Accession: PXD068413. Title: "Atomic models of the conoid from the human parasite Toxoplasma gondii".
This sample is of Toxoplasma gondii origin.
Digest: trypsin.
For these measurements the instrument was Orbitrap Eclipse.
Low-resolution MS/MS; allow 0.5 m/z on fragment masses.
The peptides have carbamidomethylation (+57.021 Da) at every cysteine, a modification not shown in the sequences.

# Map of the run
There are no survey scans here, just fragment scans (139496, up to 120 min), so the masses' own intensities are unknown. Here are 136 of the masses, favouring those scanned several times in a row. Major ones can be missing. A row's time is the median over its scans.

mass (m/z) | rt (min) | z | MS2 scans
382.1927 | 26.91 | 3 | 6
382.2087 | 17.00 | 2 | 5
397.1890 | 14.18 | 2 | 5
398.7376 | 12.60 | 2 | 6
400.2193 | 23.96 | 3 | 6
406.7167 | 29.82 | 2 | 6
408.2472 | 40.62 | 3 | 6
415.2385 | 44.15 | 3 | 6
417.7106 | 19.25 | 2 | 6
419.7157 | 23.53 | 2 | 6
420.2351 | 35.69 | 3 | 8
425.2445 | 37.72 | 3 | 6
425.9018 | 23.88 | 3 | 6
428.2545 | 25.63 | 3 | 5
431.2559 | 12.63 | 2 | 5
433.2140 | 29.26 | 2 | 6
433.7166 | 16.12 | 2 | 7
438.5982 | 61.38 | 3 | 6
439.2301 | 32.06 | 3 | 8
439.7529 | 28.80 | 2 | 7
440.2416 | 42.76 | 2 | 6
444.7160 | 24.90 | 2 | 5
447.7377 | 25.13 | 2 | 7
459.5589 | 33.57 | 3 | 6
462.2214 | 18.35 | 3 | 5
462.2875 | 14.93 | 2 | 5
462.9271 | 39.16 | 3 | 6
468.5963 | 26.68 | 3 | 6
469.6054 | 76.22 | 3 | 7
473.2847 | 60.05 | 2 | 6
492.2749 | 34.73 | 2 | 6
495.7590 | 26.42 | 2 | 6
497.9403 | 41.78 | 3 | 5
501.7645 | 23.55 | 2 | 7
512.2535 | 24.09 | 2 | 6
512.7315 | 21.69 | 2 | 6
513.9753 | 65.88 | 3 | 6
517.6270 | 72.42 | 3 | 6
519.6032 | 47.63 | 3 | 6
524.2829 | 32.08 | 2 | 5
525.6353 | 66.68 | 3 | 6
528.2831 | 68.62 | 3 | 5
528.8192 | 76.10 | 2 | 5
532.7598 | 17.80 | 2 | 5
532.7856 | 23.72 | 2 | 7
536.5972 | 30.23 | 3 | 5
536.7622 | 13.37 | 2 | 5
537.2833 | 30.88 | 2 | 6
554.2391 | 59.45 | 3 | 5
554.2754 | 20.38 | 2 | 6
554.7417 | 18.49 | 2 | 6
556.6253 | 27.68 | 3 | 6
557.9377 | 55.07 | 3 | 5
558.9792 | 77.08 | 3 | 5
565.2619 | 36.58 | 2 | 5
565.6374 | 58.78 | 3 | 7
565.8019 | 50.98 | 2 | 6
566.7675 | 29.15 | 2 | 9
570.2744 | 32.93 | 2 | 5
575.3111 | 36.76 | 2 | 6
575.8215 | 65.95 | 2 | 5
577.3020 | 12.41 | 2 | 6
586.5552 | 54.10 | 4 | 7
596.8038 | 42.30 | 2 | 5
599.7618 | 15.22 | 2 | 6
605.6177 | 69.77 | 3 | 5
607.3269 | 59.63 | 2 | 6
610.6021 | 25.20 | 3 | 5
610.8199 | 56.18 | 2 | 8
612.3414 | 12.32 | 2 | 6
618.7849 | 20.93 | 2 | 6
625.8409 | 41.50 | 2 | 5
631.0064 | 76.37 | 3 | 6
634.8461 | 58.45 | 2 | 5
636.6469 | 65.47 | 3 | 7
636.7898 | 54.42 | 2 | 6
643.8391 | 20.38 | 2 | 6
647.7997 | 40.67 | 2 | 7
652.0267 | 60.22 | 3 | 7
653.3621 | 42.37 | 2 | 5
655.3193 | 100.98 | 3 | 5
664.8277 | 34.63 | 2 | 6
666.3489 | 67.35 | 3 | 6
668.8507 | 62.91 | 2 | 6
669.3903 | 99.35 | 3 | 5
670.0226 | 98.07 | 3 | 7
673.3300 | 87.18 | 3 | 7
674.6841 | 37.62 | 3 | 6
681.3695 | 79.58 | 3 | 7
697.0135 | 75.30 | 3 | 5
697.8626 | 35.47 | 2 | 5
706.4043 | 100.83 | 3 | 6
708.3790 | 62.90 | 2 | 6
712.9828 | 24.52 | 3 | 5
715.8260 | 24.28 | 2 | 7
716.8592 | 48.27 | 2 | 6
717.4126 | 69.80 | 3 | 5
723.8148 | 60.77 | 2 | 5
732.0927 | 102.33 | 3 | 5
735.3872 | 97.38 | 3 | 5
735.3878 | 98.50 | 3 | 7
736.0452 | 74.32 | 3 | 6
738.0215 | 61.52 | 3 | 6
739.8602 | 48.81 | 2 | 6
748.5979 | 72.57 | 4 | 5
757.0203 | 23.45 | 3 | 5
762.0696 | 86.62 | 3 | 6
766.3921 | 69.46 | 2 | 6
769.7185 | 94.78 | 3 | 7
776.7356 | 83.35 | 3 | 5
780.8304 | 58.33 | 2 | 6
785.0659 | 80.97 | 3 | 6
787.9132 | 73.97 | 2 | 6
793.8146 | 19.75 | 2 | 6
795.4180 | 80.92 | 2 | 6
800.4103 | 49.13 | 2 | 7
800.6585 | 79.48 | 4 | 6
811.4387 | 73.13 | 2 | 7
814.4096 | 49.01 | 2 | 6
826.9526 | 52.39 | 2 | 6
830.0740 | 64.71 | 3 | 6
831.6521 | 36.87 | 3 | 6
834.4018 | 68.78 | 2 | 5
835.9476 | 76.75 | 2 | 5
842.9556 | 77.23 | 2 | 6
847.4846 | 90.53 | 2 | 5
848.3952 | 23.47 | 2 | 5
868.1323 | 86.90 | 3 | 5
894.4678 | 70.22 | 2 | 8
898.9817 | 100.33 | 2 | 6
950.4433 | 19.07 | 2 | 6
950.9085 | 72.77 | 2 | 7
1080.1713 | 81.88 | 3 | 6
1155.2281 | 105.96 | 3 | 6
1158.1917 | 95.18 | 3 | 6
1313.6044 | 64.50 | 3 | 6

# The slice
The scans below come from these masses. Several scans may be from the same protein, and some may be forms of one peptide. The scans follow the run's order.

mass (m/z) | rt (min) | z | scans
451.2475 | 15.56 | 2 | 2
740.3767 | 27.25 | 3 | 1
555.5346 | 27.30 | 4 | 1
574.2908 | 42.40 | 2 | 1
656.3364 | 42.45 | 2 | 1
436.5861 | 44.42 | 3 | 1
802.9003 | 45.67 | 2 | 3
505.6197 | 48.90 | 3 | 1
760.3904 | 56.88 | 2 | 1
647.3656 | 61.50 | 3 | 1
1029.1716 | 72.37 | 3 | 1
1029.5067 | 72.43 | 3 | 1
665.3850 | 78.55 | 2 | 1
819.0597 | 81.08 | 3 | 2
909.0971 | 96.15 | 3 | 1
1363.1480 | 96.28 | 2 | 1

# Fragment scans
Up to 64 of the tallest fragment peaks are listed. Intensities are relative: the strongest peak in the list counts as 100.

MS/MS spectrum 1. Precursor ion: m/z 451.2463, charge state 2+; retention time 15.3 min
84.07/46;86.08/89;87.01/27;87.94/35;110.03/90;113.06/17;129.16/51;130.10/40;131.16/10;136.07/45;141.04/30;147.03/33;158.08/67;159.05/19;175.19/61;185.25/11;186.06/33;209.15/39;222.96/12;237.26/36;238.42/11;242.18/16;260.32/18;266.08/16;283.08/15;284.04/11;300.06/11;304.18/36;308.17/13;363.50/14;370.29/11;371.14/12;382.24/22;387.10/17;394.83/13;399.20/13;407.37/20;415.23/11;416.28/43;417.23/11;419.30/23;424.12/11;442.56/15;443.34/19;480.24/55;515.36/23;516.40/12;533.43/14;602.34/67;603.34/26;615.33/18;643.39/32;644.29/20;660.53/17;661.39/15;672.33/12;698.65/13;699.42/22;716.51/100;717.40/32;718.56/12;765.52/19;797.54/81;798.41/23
Likeliest peptide: NANSVLQR (0.99)
Peaks accounted for: 86.08 [Imm-L/I]; 158.08 [a2]; 175.19 [y1]; 186.06 [b2]; 283.08 [b3-NH3]; 300.06 [b3]; 387.10 [b4]; 416.28 [y3]; 417.23 [y3 iso1]; 442.56 [parent-H2O++]; 515.36 [y4]; 602.34 [y5]; 603.34 [y5 iso1]; 699.42 [y6-NH3 or a7]; 716.51 [y6]; 717.40 [y6 iso1]

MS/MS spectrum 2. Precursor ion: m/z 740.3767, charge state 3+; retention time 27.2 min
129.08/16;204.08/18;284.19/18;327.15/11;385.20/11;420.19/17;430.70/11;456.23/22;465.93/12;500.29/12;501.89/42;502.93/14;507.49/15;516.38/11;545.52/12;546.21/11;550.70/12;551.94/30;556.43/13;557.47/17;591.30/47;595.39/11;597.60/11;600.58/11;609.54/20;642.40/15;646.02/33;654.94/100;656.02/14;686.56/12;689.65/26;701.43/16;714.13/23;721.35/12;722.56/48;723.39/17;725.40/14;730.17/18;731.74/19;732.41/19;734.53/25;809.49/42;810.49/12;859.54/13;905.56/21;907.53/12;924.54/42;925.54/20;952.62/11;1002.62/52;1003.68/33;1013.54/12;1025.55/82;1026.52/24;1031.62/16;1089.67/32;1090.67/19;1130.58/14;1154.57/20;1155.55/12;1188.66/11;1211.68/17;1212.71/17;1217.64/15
Likeliest peptide: SQDKRDEATVSPSESTALVAK (0.99)
Peaks accounted for: 129.08 [y1-H2O]; 465.93 [b8++]; 501.89 [y10++]; 516.38 [b9++]; 545.52 [y11++]; 600.58 [b11-H2O++]; 609.54 [b11++]; 689.65 [y7]; 701.43 [b13++]; 734.53 [parent-H2O+++]; 809.49 [b15++]; 859.54 [b7]; 905.56 [y9]; 1002.62 [y10 or y19++]; 1013.54 [b9-H2O]; 1031.62 [b9]; 1089.67 [y11]; 1090.67 [y11 iso1]; 1130.58 [b10]; 1188.66 [y12]; 1217.64 [b11]

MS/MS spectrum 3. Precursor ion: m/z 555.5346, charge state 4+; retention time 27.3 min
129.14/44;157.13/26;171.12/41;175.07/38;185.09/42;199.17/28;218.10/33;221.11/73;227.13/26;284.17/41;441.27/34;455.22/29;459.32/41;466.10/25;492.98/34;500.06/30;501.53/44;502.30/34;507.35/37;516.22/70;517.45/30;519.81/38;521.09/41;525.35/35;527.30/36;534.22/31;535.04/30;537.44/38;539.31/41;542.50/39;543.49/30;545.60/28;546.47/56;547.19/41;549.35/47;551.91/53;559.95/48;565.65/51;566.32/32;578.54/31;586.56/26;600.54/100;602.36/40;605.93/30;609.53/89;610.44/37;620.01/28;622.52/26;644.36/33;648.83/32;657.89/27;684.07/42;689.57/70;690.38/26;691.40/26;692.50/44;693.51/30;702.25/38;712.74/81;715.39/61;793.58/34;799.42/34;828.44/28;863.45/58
Same neutral mass as scan 2, in a different charge state and at about the same time. Shared peaks include that scan's b8++, b11++, y7 and y11++.
Likeliest peptide: SQDKRDEATVSPSESTALVAK (0.99)
Peaks accounted for: 199.17 [b2-NH3]; 218.10 [y2]; 459.32 [b4]; 466.10 [b8++]; 501.53 [y5]; 545.60 [y11++]; 602.36 [y6]; 609.53 [b11++]; 657.89 [b12++]; 689.57 [y7]; 690.38 [y7 iso1]

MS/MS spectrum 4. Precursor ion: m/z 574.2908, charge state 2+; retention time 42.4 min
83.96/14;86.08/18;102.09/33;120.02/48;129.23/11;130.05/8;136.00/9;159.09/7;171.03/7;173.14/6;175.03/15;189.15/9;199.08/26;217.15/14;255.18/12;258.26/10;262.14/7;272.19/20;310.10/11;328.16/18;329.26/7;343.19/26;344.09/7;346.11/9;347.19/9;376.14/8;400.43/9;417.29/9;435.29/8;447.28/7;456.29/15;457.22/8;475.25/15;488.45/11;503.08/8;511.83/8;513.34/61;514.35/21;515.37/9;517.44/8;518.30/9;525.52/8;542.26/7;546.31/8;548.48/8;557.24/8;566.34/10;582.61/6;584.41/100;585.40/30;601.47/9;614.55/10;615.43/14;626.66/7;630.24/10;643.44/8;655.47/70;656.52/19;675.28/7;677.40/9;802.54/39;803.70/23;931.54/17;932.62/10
Likeliest peptide: ESEFAAGLAPR (0.99)
Peaks accounted for: 86.08 [Imm-L/I]; 102.09 [a1]; 120.02 [Imm-F]; 175.03 [y1]; 189.15 [a2]; 199.08 [b2-H2O]; 217.15 [b2]; 255.18 [y2-NH3]; 272.19 [y2]; 328.16 [b3-H2O]; 343.19 [y3]; 346.11 [b3]; 456.29 [y4]; 475.25 [b4-H2O]; 513.34 [y5]; 514.35 [y5 iso1]; 546.31 [b5-H2O]; 584.41 [y6]; 585.40 [y6 iso1]; 655.47 [y7]; 656.52 [y7 iso1]; 675.28 [b7-NH3]; 802.54 [y8]; 803.70 [y8 iso1]; 931.54 [y9]; 932.62 [y9 iso1]

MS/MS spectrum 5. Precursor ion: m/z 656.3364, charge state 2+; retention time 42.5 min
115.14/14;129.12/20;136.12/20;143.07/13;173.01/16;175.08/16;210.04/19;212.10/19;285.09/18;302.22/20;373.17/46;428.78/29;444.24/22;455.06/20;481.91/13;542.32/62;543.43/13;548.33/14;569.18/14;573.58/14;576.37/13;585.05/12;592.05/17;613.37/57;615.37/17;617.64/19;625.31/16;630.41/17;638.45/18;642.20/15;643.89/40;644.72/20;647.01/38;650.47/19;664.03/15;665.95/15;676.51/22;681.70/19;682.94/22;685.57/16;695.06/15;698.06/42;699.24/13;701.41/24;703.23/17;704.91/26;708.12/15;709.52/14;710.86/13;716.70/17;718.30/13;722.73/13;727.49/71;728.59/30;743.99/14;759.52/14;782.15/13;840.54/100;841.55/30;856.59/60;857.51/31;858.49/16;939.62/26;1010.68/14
Likeliest peptide: N(deam)GEAVLNAPGAAAR (0.95)
Peaks accounted for: 173.01 [b2]; 175.08 [y1]; 285.09 [b3-NH3]; 302.22 [b3]; 373.17 [b4]; 444.24 [a5]; 542.32 [y6]; 543.43 [y6 iso1]; 613.37 [y7]; 647.01 [parent-H2O++]; 727.49 [y8]; 728.59 [y8 iso1]; 840.54 [y9]; 841.55 [y9 iso1]; 939.62 [y10]; 1010.68 [y11]

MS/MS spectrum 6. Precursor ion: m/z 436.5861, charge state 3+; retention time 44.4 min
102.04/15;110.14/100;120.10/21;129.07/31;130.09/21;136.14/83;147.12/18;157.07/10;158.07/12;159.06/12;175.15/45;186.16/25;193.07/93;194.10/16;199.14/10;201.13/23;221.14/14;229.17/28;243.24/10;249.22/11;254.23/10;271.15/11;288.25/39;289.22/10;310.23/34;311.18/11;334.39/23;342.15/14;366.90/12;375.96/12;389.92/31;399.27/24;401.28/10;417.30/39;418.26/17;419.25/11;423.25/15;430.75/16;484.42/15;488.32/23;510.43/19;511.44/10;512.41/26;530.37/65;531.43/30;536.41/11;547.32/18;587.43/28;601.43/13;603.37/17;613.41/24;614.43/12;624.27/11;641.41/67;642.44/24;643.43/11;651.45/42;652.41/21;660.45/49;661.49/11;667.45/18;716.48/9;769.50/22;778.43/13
Likeliest peptide: RLELEHLELR (0.99)
Peaks accounted for: 110.14 [Imm-H]; 129.07 [a1]; 175.15 [y1]; 288.25 [y2]; 334.39 [y5++]; 389.92 [b6++]; 417.30 [y3]; 430.75 [parent-H2O+++]; 512.41 [b4 or y4-H2O]; 530.37 [y4]; 531.43 [y4 iso1]; 641.41 [b5]; 642.44 [b5 iso1]; 667.45 [y5]; 778.43 [b6]

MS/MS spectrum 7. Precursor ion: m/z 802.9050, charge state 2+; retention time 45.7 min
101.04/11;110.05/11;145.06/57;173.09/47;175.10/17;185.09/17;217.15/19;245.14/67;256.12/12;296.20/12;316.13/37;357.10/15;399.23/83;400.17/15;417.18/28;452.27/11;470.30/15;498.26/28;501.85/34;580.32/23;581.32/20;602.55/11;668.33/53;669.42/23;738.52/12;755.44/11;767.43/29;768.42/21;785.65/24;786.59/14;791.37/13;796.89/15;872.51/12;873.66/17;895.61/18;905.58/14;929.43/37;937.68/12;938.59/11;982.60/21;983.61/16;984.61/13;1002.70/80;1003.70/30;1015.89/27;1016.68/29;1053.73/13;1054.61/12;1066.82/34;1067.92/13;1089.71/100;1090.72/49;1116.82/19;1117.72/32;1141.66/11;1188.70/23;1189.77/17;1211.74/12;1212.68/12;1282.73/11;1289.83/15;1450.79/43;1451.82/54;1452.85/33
Against scan 2, this peptide measures about 614.31 Da lighter. Shared peaks include scan 2's y9, y10++, y11 and y12. Moved by the same mass: scan 2's b7 to 245.14 (b2 here), b9 to 417.18 (b4 here).
Likeliest peptide: DEATVSPSESTALVAK (0.90)
Peaks accounted for: 217.15 [a2]; 245.14 [b2]; 316.13 [b3]; 399.23 [b4-H2O]; 400.17 [b4-H2O iso1]; 417.18 [b4]; 498.26 [b5-H2O]; 501.85 [y10++]; 602.55 [y6]; 905.58 [y9]; 1002.70 [y10]; 1003.70 [y10 iso1]; 1089.71 [y11]; 1090.72 [y11 iso1]; 1188.70 [y12]; 1189.77 [y12 iso1]; 1289.83 [y13]

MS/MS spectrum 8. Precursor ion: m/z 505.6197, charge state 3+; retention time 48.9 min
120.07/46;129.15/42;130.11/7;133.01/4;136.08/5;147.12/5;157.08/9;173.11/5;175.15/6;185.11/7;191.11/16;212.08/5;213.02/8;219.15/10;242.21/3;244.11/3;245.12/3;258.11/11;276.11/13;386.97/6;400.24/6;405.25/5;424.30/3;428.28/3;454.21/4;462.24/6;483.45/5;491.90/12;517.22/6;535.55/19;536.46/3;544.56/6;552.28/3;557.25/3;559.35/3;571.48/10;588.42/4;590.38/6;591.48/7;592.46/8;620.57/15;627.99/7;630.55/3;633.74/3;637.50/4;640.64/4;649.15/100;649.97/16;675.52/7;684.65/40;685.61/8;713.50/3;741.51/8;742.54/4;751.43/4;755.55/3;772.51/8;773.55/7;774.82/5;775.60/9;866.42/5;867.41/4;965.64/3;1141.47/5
Likeliest peptide: FAGGLSPLGRPSSLR (0.99)
Peaks accounted for: 120.07 [Imm-F]; 157.08 [y1-H2O]; 175.15 [y1]; 191.11 [a2]; 219.15 [b2]; 258.11 [b3-H2O]; 276.11 [b3]; 386.97 [y7++]; 428.28 [b5-H2O]; 462.24 [y4]; 491.90 [y9++]; 535.55 [y10++]; 559.35 [y5]; 620.57 [y12++]; 630.55 [b7]; 649.15 [y13++]; 684.65 [y14++]; 772.51 [y7]

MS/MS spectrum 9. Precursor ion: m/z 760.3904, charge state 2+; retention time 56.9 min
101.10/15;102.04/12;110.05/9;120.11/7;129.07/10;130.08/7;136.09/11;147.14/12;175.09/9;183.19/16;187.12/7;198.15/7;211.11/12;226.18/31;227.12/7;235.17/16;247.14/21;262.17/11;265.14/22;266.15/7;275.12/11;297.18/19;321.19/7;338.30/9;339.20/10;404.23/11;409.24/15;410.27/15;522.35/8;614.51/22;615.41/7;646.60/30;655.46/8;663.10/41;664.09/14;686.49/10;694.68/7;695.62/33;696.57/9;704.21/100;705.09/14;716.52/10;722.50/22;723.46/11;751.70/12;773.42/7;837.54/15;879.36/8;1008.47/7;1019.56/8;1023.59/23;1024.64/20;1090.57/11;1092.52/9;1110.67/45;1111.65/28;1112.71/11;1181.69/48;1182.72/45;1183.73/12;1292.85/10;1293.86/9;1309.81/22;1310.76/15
Likeliest peptide: LPQASGEDSLALYR (0.99)
Peaks accounted for: 136.09 [Imm-Y]; 175.09 [y1]; 183.19 [a2]; 211.11 [b2]; 338.30 [y2]; 339.20 [b3]; 410.27 [b4]; 522.35 [y4]; 646.60 [y12-H2O++]; 704.21 [y13++]; 722.50 [y6]; 723.46 [y6 iso1]; 751.70 [parent-H2O++]; 837.54 [y7]; 1023.59 [y9]; 1110.67 [y10]; 1111.65 [y10 iso1]; 1181.69 [y11]; 1309.81 [y12]; 1310.76 [y12 iso1]

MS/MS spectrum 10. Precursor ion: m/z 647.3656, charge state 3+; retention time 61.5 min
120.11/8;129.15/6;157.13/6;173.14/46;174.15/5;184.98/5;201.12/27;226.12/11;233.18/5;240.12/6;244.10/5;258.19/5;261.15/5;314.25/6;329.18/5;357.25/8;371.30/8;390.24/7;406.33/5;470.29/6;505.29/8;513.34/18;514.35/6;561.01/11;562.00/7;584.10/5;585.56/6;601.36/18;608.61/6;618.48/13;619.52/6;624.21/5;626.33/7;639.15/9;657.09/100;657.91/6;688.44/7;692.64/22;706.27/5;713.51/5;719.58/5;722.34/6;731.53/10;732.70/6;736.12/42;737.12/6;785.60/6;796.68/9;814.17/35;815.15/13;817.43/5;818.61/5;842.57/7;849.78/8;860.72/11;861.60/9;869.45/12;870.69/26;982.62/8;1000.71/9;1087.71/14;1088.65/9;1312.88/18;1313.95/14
Likeliest peptide: SLLGVSAPQSSAESLPLRK (0.99)
Peaks accounted for: 129.15 [y1-H2O]; 173.14 [a2]; 201.12 [b2]; 314.25 [b3]; 357.25 [y6++ or y10-H2O+++]; 371.30 [b4]; 470.29 [b5]; 513.34 [y4]; 618.48 [y18+++]; 626.33 [y5]; 657.09 [y12++]; 692.64 [y13++]; 713.51 [y6]; 736.12 [y14++]; 785.60 [y15++]; 814.17 [y16++]; 842.57 [y7]; 870.69 [y17++]; 982.62 [y9-H2O]; 1000.71 [y9]; 1087.71 [y10]; 1088.65 [y10 iso1]; 1312.88 [y12]; 1313.95 [y12 iso1]

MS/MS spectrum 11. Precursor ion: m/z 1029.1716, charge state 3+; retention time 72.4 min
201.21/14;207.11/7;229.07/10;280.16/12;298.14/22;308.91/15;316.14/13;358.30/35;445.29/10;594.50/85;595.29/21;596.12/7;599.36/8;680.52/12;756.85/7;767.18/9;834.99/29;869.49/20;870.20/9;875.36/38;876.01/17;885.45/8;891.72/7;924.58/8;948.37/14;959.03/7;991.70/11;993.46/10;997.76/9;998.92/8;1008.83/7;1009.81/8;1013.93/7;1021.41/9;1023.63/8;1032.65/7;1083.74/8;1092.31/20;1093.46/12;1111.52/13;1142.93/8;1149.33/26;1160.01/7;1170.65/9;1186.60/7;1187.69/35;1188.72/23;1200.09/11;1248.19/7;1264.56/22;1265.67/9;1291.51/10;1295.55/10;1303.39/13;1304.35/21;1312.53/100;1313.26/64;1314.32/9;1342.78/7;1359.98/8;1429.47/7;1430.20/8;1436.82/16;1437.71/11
Likeliest peptide: EVSFPETLNSSIIHGDGDPSTFRPQAQR (0.90)
Peaks accounted for: 201.21 [a2]; 229.07 [b2]; 298.14 [b3-H2O]; 316.14 [b3]; 445.29 [b4-H2O]; 594.50 [y10++]; 599.36 [y5]; 680.52 [y12++]; 834.99 [y15++]; 875.36 [y24+++]; 885.45 [b8-H2O or y7-NH3]; 891.72 [y16++]; 948.37 [y17++]; 991.70 [y18++]; 1092.31 [y20++ or b21++]; 1170.65 [y10-NH3]; 1187.69 [y10]; 1188.72 [y10 iso1]; 1312.53 [y24++]; 1342.78 [y12-NH3]; 1429.47 [y26++]

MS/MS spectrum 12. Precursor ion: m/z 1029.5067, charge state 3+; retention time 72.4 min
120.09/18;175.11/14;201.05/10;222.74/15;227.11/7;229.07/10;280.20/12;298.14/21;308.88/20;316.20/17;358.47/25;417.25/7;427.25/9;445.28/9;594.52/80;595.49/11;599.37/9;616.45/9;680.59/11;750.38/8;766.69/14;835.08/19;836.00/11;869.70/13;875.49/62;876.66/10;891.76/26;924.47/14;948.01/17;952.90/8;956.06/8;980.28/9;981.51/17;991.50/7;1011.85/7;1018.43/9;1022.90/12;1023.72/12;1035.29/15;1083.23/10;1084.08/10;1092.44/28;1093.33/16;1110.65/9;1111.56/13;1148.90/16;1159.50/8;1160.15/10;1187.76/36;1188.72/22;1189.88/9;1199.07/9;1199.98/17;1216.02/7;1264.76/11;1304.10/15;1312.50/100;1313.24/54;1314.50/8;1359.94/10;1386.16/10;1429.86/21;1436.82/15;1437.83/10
Likeliest peptide: EVSFPETLNSSIIHGDGDPSTFRPQAQR via the M+1 peak (0.70) or EVSFPETLN(deam)SSIIHGDGDPSTFRPQAQR (0.30)
The 1 Da shift has two readings: isotope or deamidation.
Peaks accounted for under the best match: 120.09 [Imm-F]; 175.11 [y1]; 201.05 [a2]; 229.07 [b2]; 298.14 [b3-H2O]; 316.20 [b3]; 445.28 [b4-H2O]; 594.52 [y10++]; 599.37 [y5]; 680.59 [y12++]; 766.69 [y14++]; 835.08 [y15++]; 875.49 [y24+++ or a8]; 891.76 [y16++]; 924.47 [y25+++]; 948.01 [y17++]; 991.50 [y18++]; 1035.29 [y19++]; 1092.44 [y20++ or b21++]; 1148.90 [y21++]; 1187.76 [y10]; 1188.72 [y10 iso1]; 1199.07 [y22++]; 1312.50 [y24++]; 1359.94 [y12]; 1386.16 [y25++]

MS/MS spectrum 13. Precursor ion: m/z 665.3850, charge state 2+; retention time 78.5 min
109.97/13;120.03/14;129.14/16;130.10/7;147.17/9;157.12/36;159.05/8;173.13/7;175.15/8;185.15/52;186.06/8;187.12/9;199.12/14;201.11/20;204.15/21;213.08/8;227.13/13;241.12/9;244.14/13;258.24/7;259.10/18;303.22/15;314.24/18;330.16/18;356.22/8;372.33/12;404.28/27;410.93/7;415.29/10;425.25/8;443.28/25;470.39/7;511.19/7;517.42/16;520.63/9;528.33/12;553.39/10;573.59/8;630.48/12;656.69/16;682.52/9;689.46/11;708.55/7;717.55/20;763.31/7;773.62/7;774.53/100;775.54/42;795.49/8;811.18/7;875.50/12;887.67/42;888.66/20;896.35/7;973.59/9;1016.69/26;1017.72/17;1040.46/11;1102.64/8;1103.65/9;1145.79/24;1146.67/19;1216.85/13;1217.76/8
Likeliest peptide: LAEELGSLLTVGK (0.99)
Peaks accounted for: 129.14 [y1-H2O]; 147.17 [y1]; 157.12 [a2]; 185.15 [b2]; 187.12 [y2-NH3]; 204.15 [y2]; 303.22 [y3]; 314.24 [b3]; 404.28 [y4]; 415.29 [a4]; 425.25 [b4-H2O]; 443.28 [b4]; 517.42 [y5]; 528.33 [a5]; 573.59 [y11++]; 630.48 [y6]; 656.69 [parent-H2O++]; 717.55 [y7]; 774.53 [y8]; 775.54 [y8 iso1]; 795.49 [b8-H2O]; 887.67 [y9]; 888.66 [y9 iso1]; 1016.69 [y10]; 1017.72 [y10 iso1]; 1145.79 [y11]; 1146.67 [y11 iso1]; 1216.85 [y12]; 1217.76 [y12 iso1]

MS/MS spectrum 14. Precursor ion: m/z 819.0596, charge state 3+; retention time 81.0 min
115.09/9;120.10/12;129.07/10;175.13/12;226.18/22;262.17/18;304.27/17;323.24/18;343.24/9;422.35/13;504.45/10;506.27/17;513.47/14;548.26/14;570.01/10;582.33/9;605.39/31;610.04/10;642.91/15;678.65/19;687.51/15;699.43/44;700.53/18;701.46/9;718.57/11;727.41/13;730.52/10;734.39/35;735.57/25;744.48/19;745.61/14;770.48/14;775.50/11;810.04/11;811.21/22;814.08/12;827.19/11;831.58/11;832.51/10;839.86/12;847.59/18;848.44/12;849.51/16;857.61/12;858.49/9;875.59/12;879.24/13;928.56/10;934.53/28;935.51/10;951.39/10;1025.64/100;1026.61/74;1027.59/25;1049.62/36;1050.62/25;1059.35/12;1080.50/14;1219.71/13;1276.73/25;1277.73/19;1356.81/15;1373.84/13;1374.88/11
Likeliest peptide: EENKVFFEGVGGLDSLEVSDER (0.99)
Peaks accounted for: 120.10 [Imm-F]; 175.13 [y1]; 304.27 [y2]; 506.27 [y4]; 605.39 [y5]; 734.39 [y6]; 847.59 [y7]; 848.44 [y7 iso1]; 928.56 [y17++]; 934.53 [y8]; 935.51 [y8 iso1]; 1049.62 [y9]; 1050.62 [y9 iso1]; 1080.50 [b9]; 1219.71 [y11]; 1276.73 [y12]; 1277.73 [y12 iso1]

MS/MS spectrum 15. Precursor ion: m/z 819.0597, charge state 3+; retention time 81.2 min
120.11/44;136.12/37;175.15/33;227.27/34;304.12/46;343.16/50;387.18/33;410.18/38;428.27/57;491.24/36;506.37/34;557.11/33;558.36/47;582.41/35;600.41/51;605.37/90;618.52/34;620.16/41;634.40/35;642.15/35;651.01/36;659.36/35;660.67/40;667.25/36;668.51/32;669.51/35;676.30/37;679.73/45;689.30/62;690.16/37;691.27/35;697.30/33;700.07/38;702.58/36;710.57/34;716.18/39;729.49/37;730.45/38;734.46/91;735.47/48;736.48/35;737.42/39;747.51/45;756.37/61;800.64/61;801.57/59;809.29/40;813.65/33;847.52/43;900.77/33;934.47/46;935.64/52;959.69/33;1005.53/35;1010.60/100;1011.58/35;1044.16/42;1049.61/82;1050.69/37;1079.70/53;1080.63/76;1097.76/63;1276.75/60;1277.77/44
The same precursor as scan 14 and at about the same time. The peaks in common include scan 14's y2, y4, y5, y6, y7, y8, y9 and y12.
Likeliest peptide: EENKVFFEGVGGLDSLEVSDER (0.99)
Peaks accounted for: 120.11 [Imm-F]; 175.15 [y1]; 304.12 [y2]; 506.37 [y4]; 600.41 [b5]; 605.37 [y5]; 729.49 [b6-H2O]; 734.46 [y6]; 735.47 [y6 iso1]; 747.51 [b6]; 847.52 [y7]; 934.47 [y8]; 1049.61 [y9]; 1050.69 [y9 iso1]; 1080.63 [b9]; 1276.75 [y12]; 1277.77 [y12 iso1]

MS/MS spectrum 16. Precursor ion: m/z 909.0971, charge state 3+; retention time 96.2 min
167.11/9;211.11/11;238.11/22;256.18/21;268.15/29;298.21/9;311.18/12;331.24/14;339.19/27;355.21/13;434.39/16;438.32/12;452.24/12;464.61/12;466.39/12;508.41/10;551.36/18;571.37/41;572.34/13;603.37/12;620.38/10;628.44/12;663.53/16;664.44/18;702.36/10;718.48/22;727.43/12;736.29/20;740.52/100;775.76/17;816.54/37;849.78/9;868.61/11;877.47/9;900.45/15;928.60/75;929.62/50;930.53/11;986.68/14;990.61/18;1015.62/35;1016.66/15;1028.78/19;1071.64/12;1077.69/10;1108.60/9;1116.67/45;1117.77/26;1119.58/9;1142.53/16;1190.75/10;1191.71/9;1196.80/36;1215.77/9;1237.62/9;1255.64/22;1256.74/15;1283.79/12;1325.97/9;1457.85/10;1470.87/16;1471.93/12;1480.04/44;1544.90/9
Likeliest peptide: FFGDSSDAEDALPSAVTSPLFPQGNR (0.90)
Peaks accounted for: 508.41 [y9++]; 571.37 [y5]; 572.34 [y5 iso1]; 718.48 [y6]; 736.29 [y14++]; 928.60 [y8]; 929.62 [y8 iso1]; 1015.62 [y9]; 1016.66 [y9 iso1]; 1116.67 [y10]; 1117.77 [y10 iso1]; 1142.53 [b11]; 1190.75 [b23++]; 1215.77 [y11]; 1237.62 [b12-H2O]; 1255.64 [b12]; 1256.74 [b12 iso1]; 1470.87 [y14]; 1471.93 [y14 iso1]

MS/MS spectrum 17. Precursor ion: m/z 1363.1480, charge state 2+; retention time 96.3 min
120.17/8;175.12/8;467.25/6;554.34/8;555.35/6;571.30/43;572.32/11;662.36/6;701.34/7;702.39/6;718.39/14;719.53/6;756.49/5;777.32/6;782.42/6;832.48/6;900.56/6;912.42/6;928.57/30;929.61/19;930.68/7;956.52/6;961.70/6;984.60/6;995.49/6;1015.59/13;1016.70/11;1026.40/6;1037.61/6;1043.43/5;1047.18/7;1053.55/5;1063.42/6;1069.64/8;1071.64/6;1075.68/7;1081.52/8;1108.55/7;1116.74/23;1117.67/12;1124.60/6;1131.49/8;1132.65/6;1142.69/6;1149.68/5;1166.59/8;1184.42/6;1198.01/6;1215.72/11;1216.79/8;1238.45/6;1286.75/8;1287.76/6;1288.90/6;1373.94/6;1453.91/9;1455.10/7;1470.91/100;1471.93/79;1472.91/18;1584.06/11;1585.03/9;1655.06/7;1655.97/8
Same neutral mass as scan 16, at another charge and at about the same time. Shared peaks include that scan's b11, y5, y6, y8, y9, y10, y11 and y14.
Likeliest peptide: FFGDSSDAEDALPSAVTSPLFPQGNR (0.99)
Peaks accounted for: 175.12 [y1]; 467.25 [b4]; 554.34 [b5]; 571.30 [y5]; 572.32 [y5 iso1]; 701.34 [y6-NH3]; 718.39 [y6]; 719.53 [y6 iso1]; 756.49 [b7]; 928.57 [y8]; 929.61 [y8 iso1]; 956.52 [b9]; 1015.59 [y9]; 1016.70 [y9 iso1]; 1043.43 [a10]; 1053.55 [b10-H2O]; 1071.64 [b10]; 1116.74 [y10]; 1117.67 [y10 iso1]; 1124.60 [b11-H2O]; 1142.69 [b11]; 1215.72 [y11]; 1216.79 [y11 iso1]; 1286.75 [y12]; 1287.76 [y12 iso1]; 1373.94 [y13]; 1453.91 [y14-NH3]; 1455.10 [y14-NH3 iso1]; 1470.91 [y14]; 1471.93 [y14 iso1]; 1584.06 [y15]; 1585.03 [y15 iso1]; 1655.06 [y16]; 1655.97 [y16 iso1]

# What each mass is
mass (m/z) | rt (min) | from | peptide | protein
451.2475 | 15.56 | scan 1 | NANSVLQR | Uncharacterized protein (A0A7J6K5X0)
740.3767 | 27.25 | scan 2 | SQDKRDEATVSPSESTALVAK | Uncharacterized protein (A0A7J6K5X0)
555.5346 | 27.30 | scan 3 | SQDKRDEATVSPSESTALVAK | Uncharacterized protein (A0A7J6K5X0)
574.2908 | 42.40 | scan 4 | ESEFAAGLAPR | Uncharacterized protein (A0A7J6K5X0)
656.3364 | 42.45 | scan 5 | N(deam)GEAVLNAPGAAAR | Uncharacterized protein (A0A7J6K5X0)
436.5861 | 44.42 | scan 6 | RLELEHLELR | Uncharacterized protein (A0A7J6K5X0)
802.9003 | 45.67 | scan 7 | DEATVSPSESTALVAK | Uncharacterized protein (A0A7J6K5X0)
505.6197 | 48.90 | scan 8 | FAGGLSPLGRPSSLR | Uncharacterized protein (A0A7J6K5X0)
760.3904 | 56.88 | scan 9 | LPQASGEDSLALYR | Uncharacterized protein (A0A7J6K5X0)
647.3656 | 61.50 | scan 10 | SLLGVSAPQSSAESLPLRK | Uncharacterized protein (A0A7J6K5X0)
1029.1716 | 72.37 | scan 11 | EVSFPETLNSSIIHGDGDPSTFRPQAQR | Uncharacterized protein (A0A7J6K5X0)
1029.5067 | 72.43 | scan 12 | EVSFPETLNSSIIHGDGDPSTFRPQAQR via the M+1 peak (uncertain) | Uncharacterized protein (A0A7J6K5X0)
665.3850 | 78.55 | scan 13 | LAEELGSLLTVGK | Uncharacterized protein (A0A7J6K5X0)
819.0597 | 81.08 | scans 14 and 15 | EENKVFFEGVGGLDSLEVSDER | Uncharacterized protein (A0A7J6K5X0)
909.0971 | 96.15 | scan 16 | FFGDSSDAEDALPSAVTSPLFPQGNR | Uncharacterized protein (A0A7J6K5X0)
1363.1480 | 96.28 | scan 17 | FFGDSSDAEDALPSAVTSPLFPQGNR | Uncharacterized protein (A0A7J6K5X0)

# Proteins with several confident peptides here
- Scans 1, 2, 3, 4, 5, 6, 7, 8, 9, 10, 11, 12, 13, 14, 15, 16 and 17: 13 peptides of Uncharacterized protein (TGRH88_080330, A0A7J6K5X0). These scans cover residues 687-694, 701-721, 760-773, 784-793, 904-925, 1013-1053, 1087-1105, 1130-1140, 1145-1172 and 1223-1249 of its 1272 residues.